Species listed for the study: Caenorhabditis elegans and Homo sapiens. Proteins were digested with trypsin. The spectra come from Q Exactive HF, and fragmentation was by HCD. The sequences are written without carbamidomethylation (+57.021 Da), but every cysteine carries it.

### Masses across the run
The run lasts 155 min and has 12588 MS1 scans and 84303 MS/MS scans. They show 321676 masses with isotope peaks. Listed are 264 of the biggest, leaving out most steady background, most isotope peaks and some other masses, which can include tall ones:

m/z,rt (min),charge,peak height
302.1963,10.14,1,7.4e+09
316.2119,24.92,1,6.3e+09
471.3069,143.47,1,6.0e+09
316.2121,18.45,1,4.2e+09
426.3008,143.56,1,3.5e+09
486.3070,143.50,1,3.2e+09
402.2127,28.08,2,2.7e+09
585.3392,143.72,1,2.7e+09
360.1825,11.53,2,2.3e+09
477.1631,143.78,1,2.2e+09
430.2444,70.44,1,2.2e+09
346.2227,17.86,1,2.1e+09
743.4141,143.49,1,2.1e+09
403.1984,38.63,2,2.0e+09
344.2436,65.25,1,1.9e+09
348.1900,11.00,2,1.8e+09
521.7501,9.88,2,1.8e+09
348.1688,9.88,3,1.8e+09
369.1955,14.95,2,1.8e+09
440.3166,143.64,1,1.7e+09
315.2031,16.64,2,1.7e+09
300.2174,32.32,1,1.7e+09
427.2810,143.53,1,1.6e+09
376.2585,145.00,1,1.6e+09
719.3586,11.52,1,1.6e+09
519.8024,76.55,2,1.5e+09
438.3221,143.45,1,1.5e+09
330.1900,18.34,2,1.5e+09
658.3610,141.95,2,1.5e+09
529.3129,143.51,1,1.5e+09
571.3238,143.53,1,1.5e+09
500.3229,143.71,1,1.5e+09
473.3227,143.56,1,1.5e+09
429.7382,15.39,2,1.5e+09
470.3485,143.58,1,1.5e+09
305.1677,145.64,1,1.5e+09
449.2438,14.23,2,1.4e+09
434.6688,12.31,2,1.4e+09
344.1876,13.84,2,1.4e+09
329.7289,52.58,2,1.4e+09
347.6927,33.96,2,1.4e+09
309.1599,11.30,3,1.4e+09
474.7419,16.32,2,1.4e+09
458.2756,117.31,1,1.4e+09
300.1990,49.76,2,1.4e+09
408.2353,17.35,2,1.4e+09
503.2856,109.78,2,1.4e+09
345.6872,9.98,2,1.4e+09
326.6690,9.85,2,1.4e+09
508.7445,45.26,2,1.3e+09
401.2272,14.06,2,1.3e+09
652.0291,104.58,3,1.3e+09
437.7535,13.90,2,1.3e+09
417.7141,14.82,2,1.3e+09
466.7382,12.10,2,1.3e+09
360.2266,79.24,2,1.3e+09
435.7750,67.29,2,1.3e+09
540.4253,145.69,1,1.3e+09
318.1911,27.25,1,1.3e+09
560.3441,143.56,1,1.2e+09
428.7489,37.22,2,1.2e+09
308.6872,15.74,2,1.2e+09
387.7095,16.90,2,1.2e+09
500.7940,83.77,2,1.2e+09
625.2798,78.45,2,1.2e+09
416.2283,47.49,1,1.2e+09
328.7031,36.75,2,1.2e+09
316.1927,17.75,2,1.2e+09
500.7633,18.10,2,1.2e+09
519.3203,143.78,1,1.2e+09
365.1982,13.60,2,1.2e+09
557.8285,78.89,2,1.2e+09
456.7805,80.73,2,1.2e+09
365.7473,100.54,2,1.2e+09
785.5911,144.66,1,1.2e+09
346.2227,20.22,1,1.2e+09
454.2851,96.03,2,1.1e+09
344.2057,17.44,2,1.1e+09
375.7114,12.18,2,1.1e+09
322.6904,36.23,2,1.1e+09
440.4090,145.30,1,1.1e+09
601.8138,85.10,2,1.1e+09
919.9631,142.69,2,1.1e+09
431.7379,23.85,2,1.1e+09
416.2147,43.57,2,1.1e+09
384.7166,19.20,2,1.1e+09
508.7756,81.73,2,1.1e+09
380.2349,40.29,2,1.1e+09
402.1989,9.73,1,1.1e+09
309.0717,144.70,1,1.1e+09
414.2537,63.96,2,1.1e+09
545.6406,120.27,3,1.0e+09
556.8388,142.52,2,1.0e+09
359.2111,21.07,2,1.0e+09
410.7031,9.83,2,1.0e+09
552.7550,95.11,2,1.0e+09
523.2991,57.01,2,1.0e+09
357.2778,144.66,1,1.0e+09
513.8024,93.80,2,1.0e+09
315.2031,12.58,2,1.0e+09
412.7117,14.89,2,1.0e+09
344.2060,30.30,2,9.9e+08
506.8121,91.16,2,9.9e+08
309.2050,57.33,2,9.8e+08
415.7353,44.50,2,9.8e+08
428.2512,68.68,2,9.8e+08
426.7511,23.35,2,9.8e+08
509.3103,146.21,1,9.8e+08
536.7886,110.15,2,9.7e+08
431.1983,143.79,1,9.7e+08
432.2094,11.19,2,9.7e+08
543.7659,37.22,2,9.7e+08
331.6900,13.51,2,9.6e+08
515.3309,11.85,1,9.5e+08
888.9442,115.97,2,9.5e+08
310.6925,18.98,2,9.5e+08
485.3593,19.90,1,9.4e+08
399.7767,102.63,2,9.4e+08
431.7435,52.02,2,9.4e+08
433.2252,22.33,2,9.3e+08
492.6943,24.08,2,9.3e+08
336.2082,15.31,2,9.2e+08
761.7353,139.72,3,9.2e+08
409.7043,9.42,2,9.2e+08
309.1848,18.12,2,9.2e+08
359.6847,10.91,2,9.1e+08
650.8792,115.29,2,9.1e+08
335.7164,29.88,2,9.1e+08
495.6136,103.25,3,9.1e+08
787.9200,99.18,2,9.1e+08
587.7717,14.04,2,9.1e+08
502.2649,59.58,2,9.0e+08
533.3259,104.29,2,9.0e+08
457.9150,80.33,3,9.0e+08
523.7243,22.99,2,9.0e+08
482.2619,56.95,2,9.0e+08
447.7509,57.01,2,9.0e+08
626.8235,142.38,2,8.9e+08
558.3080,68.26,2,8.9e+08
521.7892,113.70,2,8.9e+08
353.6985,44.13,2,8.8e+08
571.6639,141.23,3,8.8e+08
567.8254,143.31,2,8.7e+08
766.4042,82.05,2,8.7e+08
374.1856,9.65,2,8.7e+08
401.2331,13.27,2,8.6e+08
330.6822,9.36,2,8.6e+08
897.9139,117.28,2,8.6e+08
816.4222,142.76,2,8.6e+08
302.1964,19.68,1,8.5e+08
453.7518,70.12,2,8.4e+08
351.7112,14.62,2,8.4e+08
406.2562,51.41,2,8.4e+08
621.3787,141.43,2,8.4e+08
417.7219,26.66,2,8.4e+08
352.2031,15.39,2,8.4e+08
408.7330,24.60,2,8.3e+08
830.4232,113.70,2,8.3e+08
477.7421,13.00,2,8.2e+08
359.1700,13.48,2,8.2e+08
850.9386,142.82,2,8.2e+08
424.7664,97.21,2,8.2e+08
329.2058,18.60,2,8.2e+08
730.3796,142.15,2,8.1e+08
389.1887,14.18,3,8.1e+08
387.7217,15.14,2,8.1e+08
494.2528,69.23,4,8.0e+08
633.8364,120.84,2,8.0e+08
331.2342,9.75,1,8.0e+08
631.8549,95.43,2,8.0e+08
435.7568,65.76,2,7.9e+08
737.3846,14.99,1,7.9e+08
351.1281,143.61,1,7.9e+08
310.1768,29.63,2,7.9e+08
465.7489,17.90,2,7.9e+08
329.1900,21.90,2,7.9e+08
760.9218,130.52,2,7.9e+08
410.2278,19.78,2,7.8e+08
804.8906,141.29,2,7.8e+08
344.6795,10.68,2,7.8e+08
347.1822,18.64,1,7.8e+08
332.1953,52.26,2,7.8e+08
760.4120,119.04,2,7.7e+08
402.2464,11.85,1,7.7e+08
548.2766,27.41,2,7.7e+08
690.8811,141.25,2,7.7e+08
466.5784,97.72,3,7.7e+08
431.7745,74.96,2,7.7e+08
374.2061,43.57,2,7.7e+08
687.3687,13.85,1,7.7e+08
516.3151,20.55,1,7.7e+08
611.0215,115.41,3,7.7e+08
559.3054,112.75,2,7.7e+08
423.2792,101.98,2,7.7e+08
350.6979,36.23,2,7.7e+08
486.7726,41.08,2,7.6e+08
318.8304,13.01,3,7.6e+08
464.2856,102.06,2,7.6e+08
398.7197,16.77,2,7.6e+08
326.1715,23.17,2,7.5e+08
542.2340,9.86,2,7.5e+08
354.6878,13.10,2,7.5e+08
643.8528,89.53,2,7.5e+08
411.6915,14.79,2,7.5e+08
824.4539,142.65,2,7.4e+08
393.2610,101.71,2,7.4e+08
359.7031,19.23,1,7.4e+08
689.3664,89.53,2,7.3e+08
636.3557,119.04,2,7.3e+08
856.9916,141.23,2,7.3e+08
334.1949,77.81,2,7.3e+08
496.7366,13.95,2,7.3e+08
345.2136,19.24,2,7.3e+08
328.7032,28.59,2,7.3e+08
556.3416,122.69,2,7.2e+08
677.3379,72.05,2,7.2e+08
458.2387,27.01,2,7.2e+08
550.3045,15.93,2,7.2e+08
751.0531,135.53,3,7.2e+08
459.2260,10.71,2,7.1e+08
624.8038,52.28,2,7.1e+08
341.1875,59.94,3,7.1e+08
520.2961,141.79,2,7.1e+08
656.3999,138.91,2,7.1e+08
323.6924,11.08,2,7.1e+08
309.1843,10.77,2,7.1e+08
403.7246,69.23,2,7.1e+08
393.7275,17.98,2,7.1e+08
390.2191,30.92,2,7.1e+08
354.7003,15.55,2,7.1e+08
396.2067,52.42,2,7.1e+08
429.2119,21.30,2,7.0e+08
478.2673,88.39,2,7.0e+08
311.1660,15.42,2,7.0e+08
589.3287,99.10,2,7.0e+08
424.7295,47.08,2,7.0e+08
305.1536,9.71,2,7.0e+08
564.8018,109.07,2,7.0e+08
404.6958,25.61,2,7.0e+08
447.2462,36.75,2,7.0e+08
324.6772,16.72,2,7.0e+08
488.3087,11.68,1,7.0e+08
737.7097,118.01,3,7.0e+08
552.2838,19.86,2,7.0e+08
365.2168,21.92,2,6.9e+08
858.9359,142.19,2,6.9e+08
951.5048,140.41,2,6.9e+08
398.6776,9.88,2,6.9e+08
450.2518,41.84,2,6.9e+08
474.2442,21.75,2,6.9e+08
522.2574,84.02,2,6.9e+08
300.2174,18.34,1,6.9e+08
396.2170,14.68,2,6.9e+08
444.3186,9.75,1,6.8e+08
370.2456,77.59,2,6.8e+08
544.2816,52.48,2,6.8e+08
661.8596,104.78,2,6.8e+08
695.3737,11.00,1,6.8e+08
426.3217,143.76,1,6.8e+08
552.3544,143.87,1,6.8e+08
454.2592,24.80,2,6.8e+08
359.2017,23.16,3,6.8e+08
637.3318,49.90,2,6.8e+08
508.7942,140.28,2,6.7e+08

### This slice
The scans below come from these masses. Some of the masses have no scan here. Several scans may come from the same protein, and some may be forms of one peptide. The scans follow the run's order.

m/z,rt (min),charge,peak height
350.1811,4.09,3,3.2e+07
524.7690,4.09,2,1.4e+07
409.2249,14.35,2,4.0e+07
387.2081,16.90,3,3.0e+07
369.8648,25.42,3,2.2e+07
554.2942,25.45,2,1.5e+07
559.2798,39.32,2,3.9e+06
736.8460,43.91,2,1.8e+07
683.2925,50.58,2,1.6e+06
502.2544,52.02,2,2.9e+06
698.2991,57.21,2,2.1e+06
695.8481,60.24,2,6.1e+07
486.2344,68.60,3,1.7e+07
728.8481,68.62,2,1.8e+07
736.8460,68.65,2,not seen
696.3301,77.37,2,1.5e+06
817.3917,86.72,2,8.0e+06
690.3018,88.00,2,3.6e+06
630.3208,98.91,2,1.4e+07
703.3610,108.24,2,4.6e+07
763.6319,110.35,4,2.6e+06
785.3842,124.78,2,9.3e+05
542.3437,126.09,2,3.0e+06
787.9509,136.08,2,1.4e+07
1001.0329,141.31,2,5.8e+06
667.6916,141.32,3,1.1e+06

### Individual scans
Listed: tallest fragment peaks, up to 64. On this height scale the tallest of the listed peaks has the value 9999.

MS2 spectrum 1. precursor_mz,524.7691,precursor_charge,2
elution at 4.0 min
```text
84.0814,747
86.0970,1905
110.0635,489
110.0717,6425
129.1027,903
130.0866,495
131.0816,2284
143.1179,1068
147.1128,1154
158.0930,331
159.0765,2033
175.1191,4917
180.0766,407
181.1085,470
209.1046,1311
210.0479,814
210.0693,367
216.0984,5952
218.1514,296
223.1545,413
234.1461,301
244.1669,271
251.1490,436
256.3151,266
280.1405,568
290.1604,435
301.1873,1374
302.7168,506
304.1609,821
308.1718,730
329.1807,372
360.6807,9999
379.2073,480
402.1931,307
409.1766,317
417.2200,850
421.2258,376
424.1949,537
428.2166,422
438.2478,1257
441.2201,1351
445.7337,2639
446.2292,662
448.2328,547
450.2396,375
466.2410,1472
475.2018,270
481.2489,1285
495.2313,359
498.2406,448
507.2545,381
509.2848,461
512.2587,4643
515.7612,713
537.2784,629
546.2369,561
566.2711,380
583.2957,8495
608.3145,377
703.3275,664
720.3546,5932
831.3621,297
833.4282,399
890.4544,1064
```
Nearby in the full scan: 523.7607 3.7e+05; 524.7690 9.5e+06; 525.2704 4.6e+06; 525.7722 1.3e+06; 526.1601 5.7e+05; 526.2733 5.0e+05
Fragment matches:
ion	m/z
imm L/I	86.0970
imm H	110.0717
a2	131.0816
y1-NH3	158.0930
b2	159.0765
y1	175.1191
internal HA-CO	181.1085
internal HA	209.1046
b3	216.0984
internal LH-CO	223.1545
internal LH	251.1490
internal HAA	280.1405
a4	301.1873
y2	304.1609
internal GLH	308.1718
b4	329.1807
y6++	360.6807
internal AGLH	379.2073
y7++	417.2200
y3-NH3	424.1949
a5	438.2478
y3	441.2201
y8++	445.7337
b5-H2O	448.2328
b5	466.2410
y9++	481.2489
y4-NH3	495.2313
a6	509.2848
y4	512.2587
precursor-H2O++	515.7612
b6	537.2784
y5-NH3	566.2711
y5	583.2957
b7	608.3145
y6-NH3	703.3275
y6	720.3546
y8	890.4544
Proposed peptides:
1. SAGLHAAHER [99%]
From: Protein containing ALS2cr12 (ALS2CR12) signature (ddn-1, Q95Q93)

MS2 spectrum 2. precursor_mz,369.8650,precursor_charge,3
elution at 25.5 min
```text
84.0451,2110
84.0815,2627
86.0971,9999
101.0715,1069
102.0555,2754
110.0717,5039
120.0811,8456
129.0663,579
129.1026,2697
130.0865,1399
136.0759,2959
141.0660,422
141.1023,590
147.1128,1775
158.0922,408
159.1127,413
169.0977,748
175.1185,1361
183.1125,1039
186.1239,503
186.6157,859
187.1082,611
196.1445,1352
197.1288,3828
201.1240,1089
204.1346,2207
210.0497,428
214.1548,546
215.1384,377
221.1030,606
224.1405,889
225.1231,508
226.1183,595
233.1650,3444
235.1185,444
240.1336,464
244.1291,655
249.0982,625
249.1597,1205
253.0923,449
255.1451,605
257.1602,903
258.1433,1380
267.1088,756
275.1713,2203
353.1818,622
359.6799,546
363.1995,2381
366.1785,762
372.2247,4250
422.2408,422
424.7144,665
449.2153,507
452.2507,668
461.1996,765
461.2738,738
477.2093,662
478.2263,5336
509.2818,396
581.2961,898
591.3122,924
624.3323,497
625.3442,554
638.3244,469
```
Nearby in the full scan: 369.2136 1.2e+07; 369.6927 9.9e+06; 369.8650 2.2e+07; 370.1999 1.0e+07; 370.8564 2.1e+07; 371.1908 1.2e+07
Fragment matches:
ion	m/z
imm E-H2O	84.0451
imm K-NH3	84.0815
imm L/I	86.0971
a1	101.0715
imm E	102.0555
imm H	110.0717
y1-H2O	129.1026
y1-NH3	130.0865
y1	147.1128
y2-H2O	186.1239
y4++	186.6157
y2-NH3	187.1082
y2	204.1346
a2	214.1548
b2-H2O	224.1405
b2-NH3	225.1231
internal PAG	226.1183
y5++	255.1451
y3-H2O	257.1602
y3-NH3	258.1433
y3	275.1713
b3-H2O	353.1818
b6-H2O++	359.6799
internal VEH	366.1785
y4	372.2247
y8-H2O++	424.7144
b4-H2O	452.2507
y5	509.2818
b5-H2O	581.2961
y6	638.3244
Proposed peptides:
1. QLEVEHPAGK [99%]
From: T-complex protein 1 subunit alpha (cct-1, P41988)

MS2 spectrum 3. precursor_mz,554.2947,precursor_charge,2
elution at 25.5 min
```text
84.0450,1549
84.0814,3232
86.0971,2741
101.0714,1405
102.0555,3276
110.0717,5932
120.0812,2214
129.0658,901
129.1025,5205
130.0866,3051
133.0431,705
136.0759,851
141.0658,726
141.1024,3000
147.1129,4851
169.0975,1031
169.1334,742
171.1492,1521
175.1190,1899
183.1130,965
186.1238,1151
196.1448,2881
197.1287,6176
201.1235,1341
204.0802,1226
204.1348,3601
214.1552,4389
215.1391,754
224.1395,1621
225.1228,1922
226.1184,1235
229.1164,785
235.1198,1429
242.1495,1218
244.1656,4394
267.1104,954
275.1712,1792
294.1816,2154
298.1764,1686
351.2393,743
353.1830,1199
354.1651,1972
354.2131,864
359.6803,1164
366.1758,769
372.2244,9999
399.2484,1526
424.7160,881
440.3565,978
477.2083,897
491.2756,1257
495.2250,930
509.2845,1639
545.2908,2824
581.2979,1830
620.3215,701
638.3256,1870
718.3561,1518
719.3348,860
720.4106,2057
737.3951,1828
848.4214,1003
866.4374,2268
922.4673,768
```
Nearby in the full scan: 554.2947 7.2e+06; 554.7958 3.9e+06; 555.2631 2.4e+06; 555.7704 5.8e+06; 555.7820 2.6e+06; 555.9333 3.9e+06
The same neutral mass as scan 2, in a different charge state and at about the same time. Recurring here: scan 2's y1, y2, y3, y4, y5 and y6.
Fragment matches:
ion	m/z
imm E-H2O	84.0450
imm K-NH3	84.0814
imm L/I	86.0971
a1	101.0714
imm E	102.0555
imm H	110.0717
internal AG	129.0658
y1-H2O	129.1025
y1-NH3	130.0866
internal PA-CO	141.1024
y1	147.1129
internal PA	169.0975
y2-H2O	186.1238
internal EV-CO	201.1235
y2	204.1348
a2	214.1552
b2-H2O	224.1395
b2-NH3	225.1228
internal PAG	226.1184
internal EV	229.1164
internal HP	235.1198
b2	242.1495
internal EH	267.1104
y3	275.1712
b3-H2O	353.1830
b3-NH3	354.1651
y4-H2O	354.2131
b6-H2O++	359.6803
internal VEH	366.1758
y4	372.2244
y8-H2O++	424.7160
y5	509.2845
precursor-H2O++	545.2908
b5-H2O	581.2979
y6-H2O	620.3215
y6	638.3256
b6-H2O	718.3561
b6-NH3	719.3348
y7	737.3951
y8-H2O	848.4214
y8	866.4374
Proposed peptides:
1. QLEVEHPAGK [99%]
From: T-complex protein 1 subunit alpha (cct-1, P41988)

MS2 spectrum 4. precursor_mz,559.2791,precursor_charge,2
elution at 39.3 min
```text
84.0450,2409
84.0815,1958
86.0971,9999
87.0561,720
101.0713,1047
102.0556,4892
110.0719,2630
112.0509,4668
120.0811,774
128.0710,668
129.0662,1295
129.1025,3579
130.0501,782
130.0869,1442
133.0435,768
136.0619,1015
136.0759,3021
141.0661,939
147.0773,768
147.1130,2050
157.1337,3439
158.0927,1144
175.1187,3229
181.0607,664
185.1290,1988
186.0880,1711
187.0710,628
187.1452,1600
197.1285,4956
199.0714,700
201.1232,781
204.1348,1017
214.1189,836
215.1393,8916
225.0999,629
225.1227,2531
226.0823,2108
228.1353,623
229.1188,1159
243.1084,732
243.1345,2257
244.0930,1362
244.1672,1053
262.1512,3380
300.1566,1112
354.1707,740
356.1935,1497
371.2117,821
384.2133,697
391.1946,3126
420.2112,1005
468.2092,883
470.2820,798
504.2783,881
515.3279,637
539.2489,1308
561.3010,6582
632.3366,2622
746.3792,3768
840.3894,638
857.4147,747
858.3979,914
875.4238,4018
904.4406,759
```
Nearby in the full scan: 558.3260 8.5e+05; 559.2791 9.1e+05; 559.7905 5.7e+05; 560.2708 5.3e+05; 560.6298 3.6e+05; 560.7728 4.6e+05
Fragment matches:
ion	m/z
imm E-H2O	84.0450
imm L/I	86.0971
imm N	87.0561
internal AG-CO	101.0713
a1	102.0556
internal AG	129.0662
y1-NH3	158.0927
y1	175.1187
internal NA	186.0880
a2	215.1393
b2-H2O	225.1227
internal EN-H2O	226.0823
internal NAG	243.1084
b2	243.1345
internal EN	244.0930
y2	262.1512
internal GIE	300.1566
b3-H2O	354.1707
internal NAGI	356.1935
y3	391.1946
b4-H2O	468.2092
y4	504.2783
b5-H2O	539.2489
y5	561.3010
y6	632.3366
y7	746.3792
y8-H2O	857.4147
y8-NH3	858.3979
y8	875.4238
Proposed peptides:
1. ELENAGIESR [99%]
From: NAD kinase 2, mitochondrial (nadk-2, Q9XXI5)

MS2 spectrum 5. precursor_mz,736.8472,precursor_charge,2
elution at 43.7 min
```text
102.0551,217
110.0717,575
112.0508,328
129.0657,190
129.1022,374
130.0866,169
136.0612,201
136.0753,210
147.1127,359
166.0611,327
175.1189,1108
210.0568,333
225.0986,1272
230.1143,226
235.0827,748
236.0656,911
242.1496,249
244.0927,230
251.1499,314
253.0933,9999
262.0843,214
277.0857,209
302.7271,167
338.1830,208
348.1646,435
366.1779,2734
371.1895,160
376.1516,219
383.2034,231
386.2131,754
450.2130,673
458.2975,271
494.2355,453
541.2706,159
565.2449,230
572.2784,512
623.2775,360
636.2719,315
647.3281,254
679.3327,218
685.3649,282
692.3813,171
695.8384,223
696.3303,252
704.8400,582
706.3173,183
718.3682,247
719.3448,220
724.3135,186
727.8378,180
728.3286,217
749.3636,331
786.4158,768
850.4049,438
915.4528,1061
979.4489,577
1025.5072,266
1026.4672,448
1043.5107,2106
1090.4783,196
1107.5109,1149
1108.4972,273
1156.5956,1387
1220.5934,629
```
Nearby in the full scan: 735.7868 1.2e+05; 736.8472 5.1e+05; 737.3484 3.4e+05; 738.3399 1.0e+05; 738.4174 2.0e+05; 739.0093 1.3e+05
Fragment matches:
ion	m/z
imm E	102.0551
imm H	110.0717
y1	175.1189
a2	225.0986
b2-H2O	235.0827
internal IQ	242.1496
internal DQ	244.0927
internal HI	251.1499
b2	253.0933
a3	338.1830
b3-H2O	348.1646
b3	366.1779
internal IQE	371.1895
y3-CH4SO	386.2131
y3	450.2130
b4	494.2355
y4	565.2449
y5-CH4SO	572.2784
b5	623.2775
y5	636.2719
y11-CH4SO++	647.3281
y11++	679.3327
y6-CH4SO	685.3649
precursor-CH4SO++	704.8400
b6-H2O	706.3173
precursor-H2O++	727.8378
precursor-NH3++	728.3286
y6	749.3636
y7-CH4SO	786.4158
y7	850.4049
y8-CH4SO	915.4528
y8	979.4489
y9-CH4SO	1043.5107
y9-NH3	1090.4783
y9	1107.5109
y10-CH4SO	1156.5956
y10	1220.5934
Proposed peptides:
1. DHIQETLADQM[+15.9949]R [99%]
From: Protein containing ALS2cr12 (ALS2CR12) signature (ddn-1, Q95Q93)

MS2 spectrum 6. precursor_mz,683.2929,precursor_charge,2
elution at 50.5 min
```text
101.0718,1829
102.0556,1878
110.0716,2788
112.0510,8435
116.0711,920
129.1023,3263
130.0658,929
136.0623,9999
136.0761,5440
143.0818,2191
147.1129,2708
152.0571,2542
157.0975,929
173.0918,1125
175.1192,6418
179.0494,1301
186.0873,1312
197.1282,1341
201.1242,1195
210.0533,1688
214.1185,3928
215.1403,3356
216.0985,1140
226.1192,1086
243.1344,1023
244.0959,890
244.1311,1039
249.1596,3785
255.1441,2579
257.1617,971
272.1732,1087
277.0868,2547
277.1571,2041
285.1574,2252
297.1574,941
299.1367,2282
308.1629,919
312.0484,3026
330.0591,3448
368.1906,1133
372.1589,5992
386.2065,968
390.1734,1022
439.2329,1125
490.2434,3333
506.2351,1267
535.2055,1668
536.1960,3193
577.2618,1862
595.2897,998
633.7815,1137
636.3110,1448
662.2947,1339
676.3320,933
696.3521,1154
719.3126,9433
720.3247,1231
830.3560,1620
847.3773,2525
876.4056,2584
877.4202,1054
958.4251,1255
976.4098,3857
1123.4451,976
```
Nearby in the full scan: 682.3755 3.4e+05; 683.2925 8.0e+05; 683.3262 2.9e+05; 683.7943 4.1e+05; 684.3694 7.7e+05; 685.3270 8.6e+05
Fragment matches:
ion	m/z
imm Q	101.0718
a1	102.0556
y1	175.1192
a2	215.1403
b2	243.1344
b3-H2O	372.1589
b3	390.1734
y3	490.2434
y5	662.2947
y6	719.3126
y7-NH3	830.3560
y7	847.3773
y8	976.4098
y9	1123.4451
Proposed peptides:
1. ELM[+15.9949]EQGGDWER [99%]
From: 26S proteasome non-ATPase regulatory subunit 6 (rpn-7, Q20585)

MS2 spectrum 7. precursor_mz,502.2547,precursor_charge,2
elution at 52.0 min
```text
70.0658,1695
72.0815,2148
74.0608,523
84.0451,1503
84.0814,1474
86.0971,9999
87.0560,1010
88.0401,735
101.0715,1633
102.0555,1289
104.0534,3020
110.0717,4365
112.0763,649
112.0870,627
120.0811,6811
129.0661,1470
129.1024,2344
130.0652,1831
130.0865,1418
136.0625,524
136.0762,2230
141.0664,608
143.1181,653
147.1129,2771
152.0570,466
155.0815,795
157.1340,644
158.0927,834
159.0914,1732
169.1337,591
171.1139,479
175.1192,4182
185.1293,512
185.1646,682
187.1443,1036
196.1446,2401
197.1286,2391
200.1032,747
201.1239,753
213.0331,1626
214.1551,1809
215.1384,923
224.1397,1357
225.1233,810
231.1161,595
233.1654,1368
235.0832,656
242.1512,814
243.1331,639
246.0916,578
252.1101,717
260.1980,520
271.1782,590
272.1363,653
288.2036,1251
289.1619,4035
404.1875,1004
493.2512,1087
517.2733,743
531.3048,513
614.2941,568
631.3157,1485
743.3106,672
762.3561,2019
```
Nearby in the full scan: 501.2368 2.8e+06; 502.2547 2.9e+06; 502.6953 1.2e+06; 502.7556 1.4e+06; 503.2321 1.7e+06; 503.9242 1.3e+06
Fragment matches:
ion	m/z
imm Q-NH3	84.0451
imm L/I	86.0971
imm N	87.0560
imm D	88.0401
a1	101.0715
imm M	104.0534
imm R-NH3	112.0870
y1-NH3	158.0927
y1	175.1192
a2	214.1551
b2-H2O	224.1397
b2-NH3	225.1233
b2	242.1512
y2-NH3	272.1363
y2	289.1619
y3	404.1875
precursor-H2O++	493.2512
y4	517.2733
y5-NH3	614.2941
y5	631.3157
y6	762.3561
Proposed peptides:
1. QLMNIDNR [99%]
From: Protein containing ALS2cr12 (ALS2CR12) signature (ddn-1, Q95Q93)

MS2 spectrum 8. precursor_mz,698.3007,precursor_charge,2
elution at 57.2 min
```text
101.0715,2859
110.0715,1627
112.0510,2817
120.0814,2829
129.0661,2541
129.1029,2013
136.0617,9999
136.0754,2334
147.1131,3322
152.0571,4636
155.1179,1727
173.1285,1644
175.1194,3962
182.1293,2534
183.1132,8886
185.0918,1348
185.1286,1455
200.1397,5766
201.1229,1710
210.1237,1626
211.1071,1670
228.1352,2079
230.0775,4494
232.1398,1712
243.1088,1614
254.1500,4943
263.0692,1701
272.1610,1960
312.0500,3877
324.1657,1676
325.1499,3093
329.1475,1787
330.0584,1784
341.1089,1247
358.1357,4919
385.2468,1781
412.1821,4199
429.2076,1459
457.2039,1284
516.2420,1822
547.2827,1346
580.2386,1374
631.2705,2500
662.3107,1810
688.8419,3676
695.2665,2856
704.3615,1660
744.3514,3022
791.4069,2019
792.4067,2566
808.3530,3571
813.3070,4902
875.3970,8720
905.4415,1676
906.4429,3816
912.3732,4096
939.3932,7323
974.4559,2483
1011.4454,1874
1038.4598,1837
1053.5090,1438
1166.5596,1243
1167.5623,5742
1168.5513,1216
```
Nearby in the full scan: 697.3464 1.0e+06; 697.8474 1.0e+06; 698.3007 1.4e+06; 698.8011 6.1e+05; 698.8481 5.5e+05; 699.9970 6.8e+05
Fragment matches:
ion	m/z
a2	101.0715
b2	129.0661
y1	175.1194
b3	243.1088
b4-NH3	341.1089
b4	358.1357
a5	429.2076
b5	457.2039
y4-CH4SO	516.2420
y4	580.2386
y5-CH4SO	631.2705
y5	695.2665
y6-CH4SO	744.3514
y6	808.3530
y7-CH4SO	875.3970
y7	939.3932
y8-CH4SO	974.4559
y8	1038.4598
Proposed peptides:
1. GANDVMLDEM[+15.9949]ER [99%]
From: T-complex protein 1 subunit alpha (cct-1, P41988)

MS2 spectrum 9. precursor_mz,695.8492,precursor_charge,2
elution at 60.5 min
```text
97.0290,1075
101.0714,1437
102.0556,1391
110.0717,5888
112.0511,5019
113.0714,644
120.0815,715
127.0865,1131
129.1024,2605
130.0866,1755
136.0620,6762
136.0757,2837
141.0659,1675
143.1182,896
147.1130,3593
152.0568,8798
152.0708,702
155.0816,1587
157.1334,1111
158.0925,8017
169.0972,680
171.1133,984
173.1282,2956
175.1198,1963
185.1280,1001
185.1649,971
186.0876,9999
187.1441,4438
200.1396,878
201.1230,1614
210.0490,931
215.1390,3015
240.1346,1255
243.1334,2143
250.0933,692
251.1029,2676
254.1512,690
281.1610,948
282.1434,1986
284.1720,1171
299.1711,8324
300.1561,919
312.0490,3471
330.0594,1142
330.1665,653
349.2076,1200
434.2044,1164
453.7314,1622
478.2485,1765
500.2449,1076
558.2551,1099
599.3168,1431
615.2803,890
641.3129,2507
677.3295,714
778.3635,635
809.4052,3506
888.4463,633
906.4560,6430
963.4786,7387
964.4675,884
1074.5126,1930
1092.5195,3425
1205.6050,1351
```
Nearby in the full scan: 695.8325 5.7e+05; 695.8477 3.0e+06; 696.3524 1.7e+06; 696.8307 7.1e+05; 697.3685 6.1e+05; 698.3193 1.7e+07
Fragment matches:
ion	m/z
imm E	102.0556
internal GP-CO	127.0865
y1-H2O	129.1024
y1-NH3	130.0866
imm Y	136.0757
y1	147.1130
internal GP	155.0816
internal AL-CO	157.1334
a2	158.0925
internal PA	169.0972
internal AL	185.1280
b2	186.0876
internal LE-CO	215.1390
internal LE	243.1334
b3-H2O	281.1610
b3-NH3	282.1434
b3	299.1711
internal LEG	300.1561
y3	349.2076
y8++	453.7314
y4	478.2485
internal PPAYE	558.2551
y5	641.3129
y7	809.4052
y8-H2O	888.4463
y8	906.4560
y9	963.4786
y10-H2O	1074.5126
y10	1092.5195
y11	1205.6050
Proposed peptides:
1. NALEGPPAYETTK [99%]
From: Protein containing ALS2cr12 (ALS2CR12) signature (ddn-1, Q95Q93)

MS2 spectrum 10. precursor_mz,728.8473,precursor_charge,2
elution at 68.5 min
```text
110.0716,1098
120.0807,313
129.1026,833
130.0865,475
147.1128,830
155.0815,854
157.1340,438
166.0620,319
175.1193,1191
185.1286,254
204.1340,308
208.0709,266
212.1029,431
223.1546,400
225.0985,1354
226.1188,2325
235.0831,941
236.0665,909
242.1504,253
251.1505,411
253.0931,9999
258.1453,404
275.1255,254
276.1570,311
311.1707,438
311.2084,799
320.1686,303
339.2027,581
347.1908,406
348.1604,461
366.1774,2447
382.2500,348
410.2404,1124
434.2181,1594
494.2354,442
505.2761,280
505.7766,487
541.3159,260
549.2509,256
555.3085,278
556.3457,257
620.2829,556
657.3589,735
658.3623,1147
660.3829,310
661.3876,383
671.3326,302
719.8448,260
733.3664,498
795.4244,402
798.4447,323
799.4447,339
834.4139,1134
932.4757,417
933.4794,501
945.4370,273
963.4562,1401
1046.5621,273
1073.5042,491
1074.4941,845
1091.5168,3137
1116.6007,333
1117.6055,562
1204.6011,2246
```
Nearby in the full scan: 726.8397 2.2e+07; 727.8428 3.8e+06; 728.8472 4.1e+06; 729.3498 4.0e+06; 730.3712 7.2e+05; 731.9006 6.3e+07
Against scan 5, this peptide measures about 16.00 Da lighter. Shared peaks include that scan's b2, b3, b4 and y1. Shifted by that mass: that scan's y3 to 434.2181, y4 to 549.2509, y5 to 620.2829, y6 to 733.3664, y7 to 834.4139.
Fragment matches:
ion	m/z
imm H	110.0716
internal LA-CO	157.1340
y1	175.1193
internal LA	185.1286
internal HI-CO	223.1546
a2	225.0985
b2-H2O	235.0831
internal IQ	242.1504
internal HI	251.1505
b2	253.0931
b3	366.1774
y3	434.2181
b4	494.2354
y4	549.2509
y5	620.2829
y11++	671.3326
precursor-H2O++	719.8448
y6	733.3664
y7	834.4139
y8	963.4562
y9-H2O	1073.5042
y9-NH3	1074.4941
y9	1091.5168
y10	1204.6011
Proposed peptides:
1. DHIQETLADQMR [99%]
From: Protein containing ALS2cr12 (ALS2CR12) signature (ddn-1, Q95Q93)

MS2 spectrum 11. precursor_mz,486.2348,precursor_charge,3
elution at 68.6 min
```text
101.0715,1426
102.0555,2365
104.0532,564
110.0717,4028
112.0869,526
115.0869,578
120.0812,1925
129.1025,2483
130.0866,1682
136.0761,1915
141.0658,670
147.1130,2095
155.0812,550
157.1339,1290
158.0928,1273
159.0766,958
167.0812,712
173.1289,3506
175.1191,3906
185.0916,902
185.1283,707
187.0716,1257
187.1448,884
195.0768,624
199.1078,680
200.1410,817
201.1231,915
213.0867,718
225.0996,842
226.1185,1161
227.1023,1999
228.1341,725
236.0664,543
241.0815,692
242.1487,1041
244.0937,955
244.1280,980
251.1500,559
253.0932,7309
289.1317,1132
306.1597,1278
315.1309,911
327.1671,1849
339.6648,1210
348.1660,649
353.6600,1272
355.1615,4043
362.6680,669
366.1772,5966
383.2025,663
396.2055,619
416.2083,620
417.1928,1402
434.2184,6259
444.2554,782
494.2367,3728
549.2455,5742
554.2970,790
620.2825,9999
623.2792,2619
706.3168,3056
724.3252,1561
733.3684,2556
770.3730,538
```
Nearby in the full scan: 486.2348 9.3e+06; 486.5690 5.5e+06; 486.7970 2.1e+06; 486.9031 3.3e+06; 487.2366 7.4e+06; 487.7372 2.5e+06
Same neutral mass as scan 10, in a different charge state and at about the same time. Shared peaks include that scan's b2, b3, b4, y1, y3, y4, y5 and y6.
Fragment matches:
ion	m/z
imm Q	101.0715
imm E	102.0555
imm M	104.0532
imm H	110.0717
imm R-NH3	112.0869
internal LA-CO	157.1339
y1-NH3	158.0928
internal AD-CO	159.0766
y1	175.1191
internal LA	185.1283
internal AD	187.0716
a2	225.0996
internal IQ	242.1487
internal DQ	244.0937
internal HI	251.1500
b2	253.0932
y2-NH3	289.1317
y2	306.1597
internal ADQ	315.1309
b3-H2O	348.1660
b6-H2O++	353.6600
b6++	362.6680
b3	366.1772
y3-H2O	416.2083
y3-NH3	417.1928
y3	434.2184
b4	494.2367
y4	549.2455
y5	620.2825
b5	623.2792
b6-H2O	706.3168
b6	724.3252
y6	733.3684
Proposed peptides:
1. DHIQETLADQMR [99%]
From: Protein containing ALS2cr12 (ALS2CR12) signature (ddn-1, Q95Q93)

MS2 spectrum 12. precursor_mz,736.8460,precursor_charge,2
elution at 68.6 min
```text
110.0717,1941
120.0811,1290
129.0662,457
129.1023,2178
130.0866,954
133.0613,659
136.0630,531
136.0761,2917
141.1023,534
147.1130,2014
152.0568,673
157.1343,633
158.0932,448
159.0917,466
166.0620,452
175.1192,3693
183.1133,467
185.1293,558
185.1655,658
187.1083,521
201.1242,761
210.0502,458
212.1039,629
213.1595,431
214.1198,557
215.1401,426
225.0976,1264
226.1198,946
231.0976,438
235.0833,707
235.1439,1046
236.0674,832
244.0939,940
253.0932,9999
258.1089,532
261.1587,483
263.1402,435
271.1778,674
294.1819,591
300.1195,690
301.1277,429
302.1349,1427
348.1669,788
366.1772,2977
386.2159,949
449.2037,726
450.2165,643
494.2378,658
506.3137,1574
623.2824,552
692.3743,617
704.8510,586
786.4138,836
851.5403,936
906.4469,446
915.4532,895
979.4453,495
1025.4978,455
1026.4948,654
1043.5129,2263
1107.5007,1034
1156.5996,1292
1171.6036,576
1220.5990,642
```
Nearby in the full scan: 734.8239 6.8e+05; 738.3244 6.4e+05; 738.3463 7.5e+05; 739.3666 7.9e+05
The same precursor as scan 5, but 25 min later. The peaks in common include scan 5's b3, b4, b5, y1, y3, y8, y9 and y10.
Fragment matches:
ion	m/z
imm H	110.0717
y1-NH3	158.0932
y1	175.1192
a2	225.0976
b2-H2O	235.0833
b2	253.0932
b3-H2O	348.1669
b3	366.1772
y3-CH4SO	386.2159
y3	450.2165
b4	494.2378
b5	623.2824
y7-CH4SO	786.4138
y8-CH4SO	915.4532
y8	979.4453
y9-CH4SO	1043.5129
y9	1107.5007
y10-CH4SO	1156.5996
y10	1220.5990
Proposed peptides:
1. DHIQETLADQM[+15.9949]R [99%]
From: Protein containing ALS2cr12 (ALS2CR12) signature (ddn-1, Q95Q93)

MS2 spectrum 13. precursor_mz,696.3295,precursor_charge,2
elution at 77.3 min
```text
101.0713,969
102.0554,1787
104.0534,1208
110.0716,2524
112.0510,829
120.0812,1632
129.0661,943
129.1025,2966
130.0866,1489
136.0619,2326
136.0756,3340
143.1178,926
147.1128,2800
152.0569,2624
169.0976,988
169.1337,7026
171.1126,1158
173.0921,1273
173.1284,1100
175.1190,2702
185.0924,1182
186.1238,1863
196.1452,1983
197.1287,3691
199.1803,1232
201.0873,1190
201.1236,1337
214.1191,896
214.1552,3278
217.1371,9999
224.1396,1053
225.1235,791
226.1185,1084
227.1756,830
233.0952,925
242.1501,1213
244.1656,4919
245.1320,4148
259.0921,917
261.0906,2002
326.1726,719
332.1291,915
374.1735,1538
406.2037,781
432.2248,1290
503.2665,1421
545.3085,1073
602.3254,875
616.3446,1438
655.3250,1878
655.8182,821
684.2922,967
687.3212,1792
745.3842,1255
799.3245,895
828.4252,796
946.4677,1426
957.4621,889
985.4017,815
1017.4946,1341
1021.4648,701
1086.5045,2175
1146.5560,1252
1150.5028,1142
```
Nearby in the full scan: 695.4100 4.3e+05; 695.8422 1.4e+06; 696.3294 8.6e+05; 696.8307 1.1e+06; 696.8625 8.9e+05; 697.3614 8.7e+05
Fragment matches:
ion	m/z
a1	101.0713
imm E	102.0554
imm M	104.0534
y1	175.1190
a2	214.1552
b2-H2O	224.1396
b2-NH3	225.1235
b2	242.1501
y3	432.2248
y4	545.3085
y5	616.3446
precursor-H2O++	687.3212
y6	745.3842
y7-CH4SO	828.4252
y8-CH4SO	957.4621
y8	1021.4648
y9-CH4SO	1086.5045
y9	1150.5028
Proposed peptides:
1. QIEEM[+15.9949]EALQER [99%]
From: Protein containing ALS2cr12 (ALS2CR12) signature (ddn-1, Q95Q93)

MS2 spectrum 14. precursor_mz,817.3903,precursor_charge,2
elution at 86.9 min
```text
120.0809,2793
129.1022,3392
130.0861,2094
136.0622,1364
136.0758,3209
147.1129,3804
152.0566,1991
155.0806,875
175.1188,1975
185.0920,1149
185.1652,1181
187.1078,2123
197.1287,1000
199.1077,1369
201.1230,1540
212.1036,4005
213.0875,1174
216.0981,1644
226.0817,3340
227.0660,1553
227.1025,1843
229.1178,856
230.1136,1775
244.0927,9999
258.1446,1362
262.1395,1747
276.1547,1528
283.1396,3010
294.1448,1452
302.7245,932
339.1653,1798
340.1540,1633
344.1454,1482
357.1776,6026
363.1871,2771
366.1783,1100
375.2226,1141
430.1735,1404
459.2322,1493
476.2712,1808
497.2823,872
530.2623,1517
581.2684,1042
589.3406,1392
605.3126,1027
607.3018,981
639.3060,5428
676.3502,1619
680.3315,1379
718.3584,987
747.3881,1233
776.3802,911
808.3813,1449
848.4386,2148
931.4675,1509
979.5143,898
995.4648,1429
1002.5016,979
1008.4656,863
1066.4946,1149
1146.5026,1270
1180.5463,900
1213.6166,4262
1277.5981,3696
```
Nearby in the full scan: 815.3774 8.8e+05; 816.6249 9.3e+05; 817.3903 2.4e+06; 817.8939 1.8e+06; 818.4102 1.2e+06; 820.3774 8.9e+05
Fragment matches:
ion	m/z
y1-H2O	129.1022
y1-NH3	130.0861
y1	147.1129
internal DL-CO	201.1230
internal PN	212.1036
a2	216.0981
b2-H2O	226.0817
b2-NH3	227.0660
internal DL	229.1178
b2	244.0927
y2	262.1395
internal PNA	283.1396
b3-H2O	339.1653
b3-NH3	340.1540
b3	357.1776
y3	363.1871
internal PNAM[+15.9949]	430.1735
y4	476.2712
y5	605.3126
b6	639.3060
y6	676.3502
y7	747.3881
precursor-H2O++	808.3813
y8	848.4386
y9-CH4SO	931.4675
y9	995.4648
y11	1180.5463
y12	1277.5981
Proposed peptides:
1. QDLPNAM[+15.9949]TAAELTDK [99%]
From: ADP-ribosylation factor (arf-5, G5EFK4)

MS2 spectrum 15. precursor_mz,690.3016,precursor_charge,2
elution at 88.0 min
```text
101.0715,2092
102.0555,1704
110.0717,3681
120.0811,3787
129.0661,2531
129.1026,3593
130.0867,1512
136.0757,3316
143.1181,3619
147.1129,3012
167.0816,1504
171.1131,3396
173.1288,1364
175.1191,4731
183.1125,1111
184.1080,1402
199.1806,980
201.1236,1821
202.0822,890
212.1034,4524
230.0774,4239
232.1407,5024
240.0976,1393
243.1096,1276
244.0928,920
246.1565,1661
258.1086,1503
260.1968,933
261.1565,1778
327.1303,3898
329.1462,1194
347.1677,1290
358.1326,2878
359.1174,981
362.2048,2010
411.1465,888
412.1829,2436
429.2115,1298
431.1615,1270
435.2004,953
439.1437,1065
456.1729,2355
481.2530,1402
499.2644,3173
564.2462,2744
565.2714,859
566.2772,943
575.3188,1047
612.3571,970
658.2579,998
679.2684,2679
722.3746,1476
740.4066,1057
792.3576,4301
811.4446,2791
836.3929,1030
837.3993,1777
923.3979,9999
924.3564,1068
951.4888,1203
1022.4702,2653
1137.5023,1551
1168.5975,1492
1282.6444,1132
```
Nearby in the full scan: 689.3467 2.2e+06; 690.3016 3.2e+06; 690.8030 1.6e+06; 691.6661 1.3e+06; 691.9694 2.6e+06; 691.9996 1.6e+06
Relative to scan 8, this peptide measures about 16.00 Da lighter. The peaks in common include scan 8's b2, b3, b4 and y1. Moved by the same mass: scan 8's y4 to 564.2462, y5 to 679.2684, y6 to 792.3576, y7 to 923.3979, y8 to 1022.4702.
Fragment matches:
ion	m/z
a2	101.0715
imm E	102.0555
b2	129.0661
y1	175.1191
b3	243.1096
internal NDV	329.1462
b4	358.1326
y3	435.2004
y4	564.2462
y5	679.2684
y6	792.3576
y7	923.3979
y8	1022.4702
y9	1137.5023
Proposed peptides:
1. GANDVMLDEMER [99%]
From: T-complex protein 1 subunit alpha (cct-1, P41988)

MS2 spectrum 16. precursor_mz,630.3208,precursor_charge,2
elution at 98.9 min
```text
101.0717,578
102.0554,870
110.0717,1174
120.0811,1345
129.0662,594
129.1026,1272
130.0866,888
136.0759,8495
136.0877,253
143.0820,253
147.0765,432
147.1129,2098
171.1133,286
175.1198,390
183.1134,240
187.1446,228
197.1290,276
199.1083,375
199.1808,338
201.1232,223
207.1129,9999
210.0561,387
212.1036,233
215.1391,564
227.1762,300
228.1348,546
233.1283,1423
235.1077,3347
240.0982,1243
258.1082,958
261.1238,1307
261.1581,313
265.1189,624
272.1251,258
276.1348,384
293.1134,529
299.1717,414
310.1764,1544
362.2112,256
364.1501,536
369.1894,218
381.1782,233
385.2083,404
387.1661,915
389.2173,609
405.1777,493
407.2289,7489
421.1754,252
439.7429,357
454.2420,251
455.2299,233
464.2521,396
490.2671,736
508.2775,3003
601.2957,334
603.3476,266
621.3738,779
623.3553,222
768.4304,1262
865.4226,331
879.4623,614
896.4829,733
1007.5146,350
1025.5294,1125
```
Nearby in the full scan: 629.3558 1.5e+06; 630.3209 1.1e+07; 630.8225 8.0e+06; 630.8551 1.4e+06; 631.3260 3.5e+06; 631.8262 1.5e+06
Fragment matches:
ion	m/z
imm Q	101.0717
imm E	102.0554
imm F	120.0811
y1-H2O	129.1026
y1-NH3	130.0866
imm Y	136.0759
y1	147.1129
internal TP-CO	171.1133
internal LT-CO	187.1446
internal LT-H2O	197.1290
internal TP	199.1083
a2	207.1129
internal LT	215.1391
internal PY-CO	233.1283
b2	235.1077
internal EQ-H2O	240.0982
internal EQ	258.1082
internal PY	261.1238
internal FL	261.1581
internal YE-CO	265.1189
internal QF	276.1348
internal YE	293.1134
y2	310.1764
b3	364.1501
internal EQF-H2O	387.1661
y3-H2O	389.2173
internal EQF	405.1777
y3	407.2289
y7-H2O++	439.7429
y4-H2O	490.2671
y4	508.2775
y5-H2O	603.3476
y6	768.4304
y7-NH3	879.4623
y7	896.4829
y8-H2O	1007.5146
y8	1025.5294
Proposed peptides:
1. AYEQFLTPYK [99%]
From: 26S proteasome non-ATPase regulatory subunit 6 (rpn-7, Q20585)

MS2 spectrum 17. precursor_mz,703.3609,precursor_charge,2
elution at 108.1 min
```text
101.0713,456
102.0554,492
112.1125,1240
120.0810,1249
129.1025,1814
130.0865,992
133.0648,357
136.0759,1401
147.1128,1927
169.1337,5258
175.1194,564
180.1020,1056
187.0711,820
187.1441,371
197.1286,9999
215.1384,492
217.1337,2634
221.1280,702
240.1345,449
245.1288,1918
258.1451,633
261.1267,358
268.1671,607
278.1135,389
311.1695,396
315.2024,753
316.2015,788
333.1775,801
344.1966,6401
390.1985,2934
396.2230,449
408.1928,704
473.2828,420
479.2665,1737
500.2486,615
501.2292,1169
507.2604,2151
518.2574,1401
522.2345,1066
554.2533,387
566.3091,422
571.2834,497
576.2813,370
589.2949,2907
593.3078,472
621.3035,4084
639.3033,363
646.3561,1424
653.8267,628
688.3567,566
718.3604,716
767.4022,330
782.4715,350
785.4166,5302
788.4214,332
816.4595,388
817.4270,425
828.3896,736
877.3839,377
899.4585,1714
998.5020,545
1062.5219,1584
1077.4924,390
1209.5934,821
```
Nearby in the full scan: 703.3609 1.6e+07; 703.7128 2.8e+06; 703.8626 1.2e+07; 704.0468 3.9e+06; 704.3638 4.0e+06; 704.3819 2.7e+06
Fragment matches:
ion	m/z
imm Q	101.0713
imm E	102.0554
y1	175.1194
a2	187.1441
b2-H2O	197.1286
b2	215.1384
y4	473.2828
y5-NH3	571.2834
b6	688.3567
b7	817.4270
y7	877.3839
y9	1077.4924
Proposed peptides:
1. LTLSICEDGLQR at M+1 [65%]
From: CRAL-TRIO domain-containing protein T23G5.2 (T23G5.2, Q03606), if the peptide is right

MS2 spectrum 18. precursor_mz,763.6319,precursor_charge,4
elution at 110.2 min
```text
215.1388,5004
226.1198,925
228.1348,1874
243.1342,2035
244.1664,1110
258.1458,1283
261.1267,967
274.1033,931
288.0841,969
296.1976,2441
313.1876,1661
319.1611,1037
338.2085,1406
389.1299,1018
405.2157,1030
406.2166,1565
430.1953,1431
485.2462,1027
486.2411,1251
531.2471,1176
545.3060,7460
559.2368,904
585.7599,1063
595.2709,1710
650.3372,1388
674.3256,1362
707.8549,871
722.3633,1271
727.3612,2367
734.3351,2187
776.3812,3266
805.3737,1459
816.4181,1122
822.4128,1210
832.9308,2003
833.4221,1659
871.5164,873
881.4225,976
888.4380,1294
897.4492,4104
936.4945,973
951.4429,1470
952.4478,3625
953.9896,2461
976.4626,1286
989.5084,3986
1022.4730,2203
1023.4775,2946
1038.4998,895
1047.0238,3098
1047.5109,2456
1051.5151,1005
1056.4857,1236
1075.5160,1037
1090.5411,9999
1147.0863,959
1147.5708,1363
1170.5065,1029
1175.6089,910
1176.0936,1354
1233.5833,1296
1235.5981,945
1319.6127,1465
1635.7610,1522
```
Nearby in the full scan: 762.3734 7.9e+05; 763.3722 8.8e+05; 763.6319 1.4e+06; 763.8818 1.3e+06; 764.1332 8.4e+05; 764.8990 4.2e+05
Fragment matches:
ion	m/z
b2	215.1388
internal LN	228.1348
internal IE	243.1342
internal VTG	258.1458
internal TGD	274.1033
internal GDD	288.0841
b3-H2O	296.1976
internal TGDD	389.1299
y5	545.3060
y11++	650.3372
y12++	707.8549
y19+++	727.3612
y13++	776.3812
y22+++	822.4128
y14++	832.9308
y15-H2O++	888.4380
y15++	897.4492
y16++	953.9896
y17++	989.5084
y18-NH3++	1038.4998
y18++	1047.0238
b11-H2O	1056.4857
y19++	1090.5411
y20++	1147.0863
y21++	1175.6089
Proposed peptides:
1. ITVTGDDGISDAIELHDQQLNRDPATTR [99%]
From: NAD kinase 2, mitochondrial (nadk-2, Q9XXI5)

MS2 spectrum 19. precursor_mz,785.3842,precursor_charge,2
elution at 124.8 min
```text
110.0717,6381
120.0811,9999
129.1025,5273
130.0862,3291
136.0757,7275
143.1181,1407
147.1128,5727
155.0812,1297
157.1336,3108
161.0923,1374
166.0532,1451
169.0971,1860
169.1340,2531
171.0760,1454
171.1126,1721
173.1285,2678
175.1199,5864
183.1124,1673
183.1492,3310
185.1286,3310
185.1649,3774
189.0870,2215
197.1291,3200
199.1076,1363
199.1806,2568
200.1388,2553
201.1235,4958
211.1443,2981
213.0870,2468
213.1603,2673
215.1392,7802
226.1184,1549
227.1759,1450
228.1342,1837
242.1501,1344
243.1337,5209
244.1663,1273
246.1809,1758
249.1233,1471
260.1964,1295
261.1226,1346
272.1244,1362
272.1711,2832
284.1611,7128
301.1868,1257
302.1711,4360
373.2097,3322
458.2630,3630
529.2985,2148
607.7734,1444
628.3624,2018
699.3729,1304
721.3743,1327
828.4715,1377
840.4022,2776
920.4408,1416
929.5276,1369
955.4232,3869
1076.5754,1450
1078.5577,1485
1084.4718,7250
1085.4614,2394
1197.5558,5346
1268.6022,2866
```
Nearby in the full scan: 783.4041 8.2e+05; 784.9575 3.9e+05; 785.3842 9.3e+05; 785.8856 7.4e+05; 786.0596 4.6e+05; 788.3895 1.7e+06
Fragment matches:
ion	m/z
imm F	120.0811
a2	161.0923
b2-H2O	171.0760
y1	175.1199
b2	189.0870
b3-H2O	284.1611
b3	302.1711
b4	373.2097
y6	840.4022
y7	955.4232
y8	1084.4718
y9	1197.5558
y10	1268.6022
Proposed peptides:
1. TSLAIEDNFEQFR [99%]
From: Protein containing ALS2cr12 (ALS2CR12) signature (ddn-1, Q95Q93)

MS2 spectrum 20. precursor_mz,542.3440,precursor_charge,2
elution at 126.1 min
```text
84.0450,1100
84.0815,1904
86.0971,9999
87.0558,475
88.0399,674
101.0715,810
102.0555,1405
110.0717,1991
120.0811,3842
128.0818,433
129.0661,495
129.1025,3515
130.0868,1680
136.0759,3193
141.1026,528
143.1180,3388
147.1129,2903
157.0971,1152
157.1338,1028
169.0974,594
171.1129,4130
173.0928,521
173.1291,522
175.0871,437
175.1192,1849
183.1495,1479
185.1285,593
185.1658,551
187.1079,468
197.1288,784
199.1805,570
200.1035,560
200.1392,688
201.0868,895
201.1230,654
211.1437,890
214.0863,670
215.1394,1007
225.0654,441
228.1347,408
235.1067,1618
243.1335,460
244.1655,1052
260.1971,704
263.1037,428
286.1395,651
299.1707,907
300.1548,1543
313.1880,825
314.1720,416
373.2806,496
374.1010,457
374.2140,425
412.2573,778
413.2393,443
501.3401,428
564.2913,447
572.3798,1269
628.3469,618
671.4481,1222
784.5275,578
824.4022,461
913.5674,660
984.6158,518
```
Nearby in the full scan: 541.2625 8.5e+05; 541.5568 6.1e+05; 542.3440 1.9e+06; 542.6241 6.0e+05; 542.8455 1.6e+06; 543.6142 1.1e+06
Fragment matches:
ion	m/z
imm E-H2O	84.0450
imm K-NH3	84.0815
imm L/I	86.0971
imm Q	101.0715
imm E	102.0555
y1-H2O	129.1025
y1-NH3	130.0868
a2	143.1180
y1	147.1129
b2	171.1129
y2	260.1971
internal VAQ	299.1707
b3	300.1548
internal AQL	313.1880
internal AEI	314.1720
y3	373.2806
internal IVAQ	412.2573
b4	413.2393
y4	501.3401
y5	572.3798
y6	671.4481
y7	784.5275
y8	913.5674
y9	984.6158
Proposed peptides:
1. VAEIVAQLIK [99%]
From: SOSS complex subunit A homolog (ints-3, W6RQY9)

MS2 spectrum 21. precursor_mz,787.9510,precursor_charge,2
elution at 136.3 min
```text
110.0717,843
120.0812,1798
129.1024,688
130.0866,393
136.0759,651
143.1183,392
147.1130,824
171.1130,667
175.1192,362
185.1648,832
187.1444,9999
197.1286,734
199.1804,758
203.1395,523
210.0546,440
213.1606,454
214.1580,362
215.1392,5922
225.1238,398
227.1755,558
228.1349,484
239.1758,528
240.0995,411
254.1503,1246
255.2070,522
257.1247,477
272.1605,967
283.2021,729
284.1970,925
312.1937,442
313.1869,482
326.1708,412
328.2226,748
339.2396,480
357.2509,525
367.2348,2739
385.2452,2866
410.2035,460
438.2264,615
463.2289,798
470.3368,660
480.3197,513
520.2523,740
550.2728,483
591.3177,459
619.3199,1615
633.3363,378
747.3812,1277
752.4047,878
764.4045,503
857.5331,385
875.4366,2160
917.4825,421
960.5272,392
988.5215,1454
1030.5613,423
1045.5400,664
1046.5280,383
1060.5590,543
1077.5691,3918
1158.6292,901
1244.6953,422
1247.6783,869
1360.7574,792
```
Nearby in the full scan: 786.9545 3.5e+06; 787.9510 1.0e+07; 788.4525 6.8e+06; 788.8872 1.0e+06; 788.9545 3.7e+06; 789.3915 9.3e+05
Fragment matches: -
Proposed peptides: unknown

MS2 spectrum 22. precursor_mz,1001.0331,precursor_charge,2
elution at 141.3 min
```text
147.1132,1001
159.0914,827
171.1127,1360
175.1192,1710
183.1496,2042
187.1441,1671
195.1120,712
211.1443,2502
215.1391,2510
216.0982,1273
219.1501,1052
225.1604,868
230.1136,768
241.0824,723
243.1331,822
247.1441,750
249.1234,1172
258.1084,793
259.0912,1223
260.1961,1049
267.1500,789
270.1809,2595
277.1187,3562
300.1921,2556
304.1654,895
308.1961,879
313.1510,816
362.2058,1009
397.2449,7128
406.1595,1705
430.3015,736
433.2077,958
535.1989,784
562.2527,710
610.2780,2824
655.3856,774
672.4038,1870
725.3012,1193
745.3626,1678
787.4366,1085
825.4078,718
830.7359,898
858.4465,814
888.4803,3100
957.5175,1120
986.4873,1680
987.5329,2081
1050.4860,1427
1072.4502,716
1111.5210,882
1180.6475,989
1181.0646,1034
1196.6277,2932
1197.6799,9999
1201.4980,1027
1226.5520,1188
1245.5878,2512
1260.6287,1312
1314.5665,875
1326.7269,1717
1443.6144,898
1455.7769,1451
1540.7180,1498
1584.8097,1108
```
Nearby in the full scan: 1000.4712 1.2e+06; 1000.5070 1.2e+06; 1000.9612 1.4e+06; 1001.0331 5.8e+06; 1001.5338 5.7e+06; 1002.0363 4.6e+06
Fragment matches:
ion	m/z
y1	147.1132
b2	171.1127
y2	260.1961
b3	270.1809
internal GVF	304.1654
internal FEE	406.1595
y4	430.3015
internal GVFE	433.2077
y6-NH3	655.3856
y6	672.4038
y7	787.4366
y8	888.4803
y9	987.5329
y11-NH3	1180.6475
b11-H2O	1196.6277
y11	1197.6799
y12	1326.7269
y13	1455.7769
y14	1584.8097
Proposed peptides:
1. IGVFEEEPLVTDQNGILK [99%]
From: Protein containing ALS2cr12 (ALS2CR12) signature (ddn-1, Q95Q93)

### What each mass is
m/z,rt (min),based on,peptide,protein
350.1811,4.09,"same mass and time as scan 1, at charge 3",SAGLHAAHER,ddn-1
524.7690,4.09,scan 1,SAGLHAAHER,ddn-1
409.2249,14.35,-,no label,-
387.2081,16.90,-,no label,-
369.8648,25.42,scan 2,QLEVEHPAGK,cct-1
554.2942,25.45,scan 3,QLEVEHPAGK,cct-1
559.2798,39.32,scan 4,ELENAGIESR,nadk-2
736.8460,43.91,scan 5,DHIQETLADQM[+15.9949]R,ddn-1
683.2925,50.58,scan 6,ELM[+15.9949]EQGGDWER,rpn-7
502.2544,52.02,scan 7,QLMNIDNR,ddn-1
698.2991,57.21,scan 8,GANDVMLDEM[+15.9949]ER,cct-1
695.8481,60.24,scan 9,NALEGPPAYETTK,ddn-1
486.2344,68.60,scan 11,DHIQETLADQMR,ddn-1
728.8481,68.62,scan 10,DHIQETLADQMR,ddn-1
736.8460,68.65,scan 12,DHIQETLADQM[+15.9949]R,ddn-1
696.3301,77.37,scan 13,QIEEM[+15.9949]EALQER,ddn-1
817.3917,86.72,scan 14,QDLPNAM[+15.9949]TAAELTDK,arf-5
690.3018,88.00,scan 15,GANDVMLDEMER,cct-1
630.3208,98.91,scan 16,AYEQFLTPYK,rpn-7
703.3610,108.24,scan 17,LTLSICEDGLQR at M+1 (uncertain),"T23G5.2, if the peptide is right"
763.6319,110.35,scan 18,ITVTGDDGISDAIELHDQQLNRDPATTR,nadk-2
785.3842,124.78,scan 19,TSLAIEDNFEQFR,ddn-1
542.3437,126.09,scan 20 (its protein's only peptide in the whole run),VAEIVAQLIK,ints-3 (rests on one peptide)
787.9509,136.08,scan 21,no label,-
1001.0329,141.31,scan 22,IGVFEEEPLVTDQNGILK,ddn-1
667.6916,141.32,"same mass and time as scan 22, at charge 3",IGVFEEEPLVTDQNGILK,ddn-1

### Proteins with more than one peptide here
- Scans 1, 5, 7, 9, 10, 11, 12, 13, 19 and 22: 7 peptides of Protein containing ALS2cr12 (ALS2CR12) signature (ddn-1, Q95Q93). These scans cover residues 31-40, 67-77, 210-222, 245-252, 317-334, 359-370 and 380-392 of its 402 residues.
- Scans 2, 3, 8 and 15: 2 peptides of T-complex protein 1 subunit alpha (cct-1, P41988). These scans cover residues 68-77 and 382-393 of its 549 residues.
- Scans 4 and 18: 2 peptides of NAD kinase 2, mitochondrial (nadk-2, Q9XXI5). These scans cover residues 152-161 and 249-276 of its 492 residues.
- Scans 6 and 16: 2 peptides of 26S proteasome non-ATPase regulatory subunit 6 (rpn-7, Q20585). These scans cover residues 180-190 and 324-333 of its 410 residues.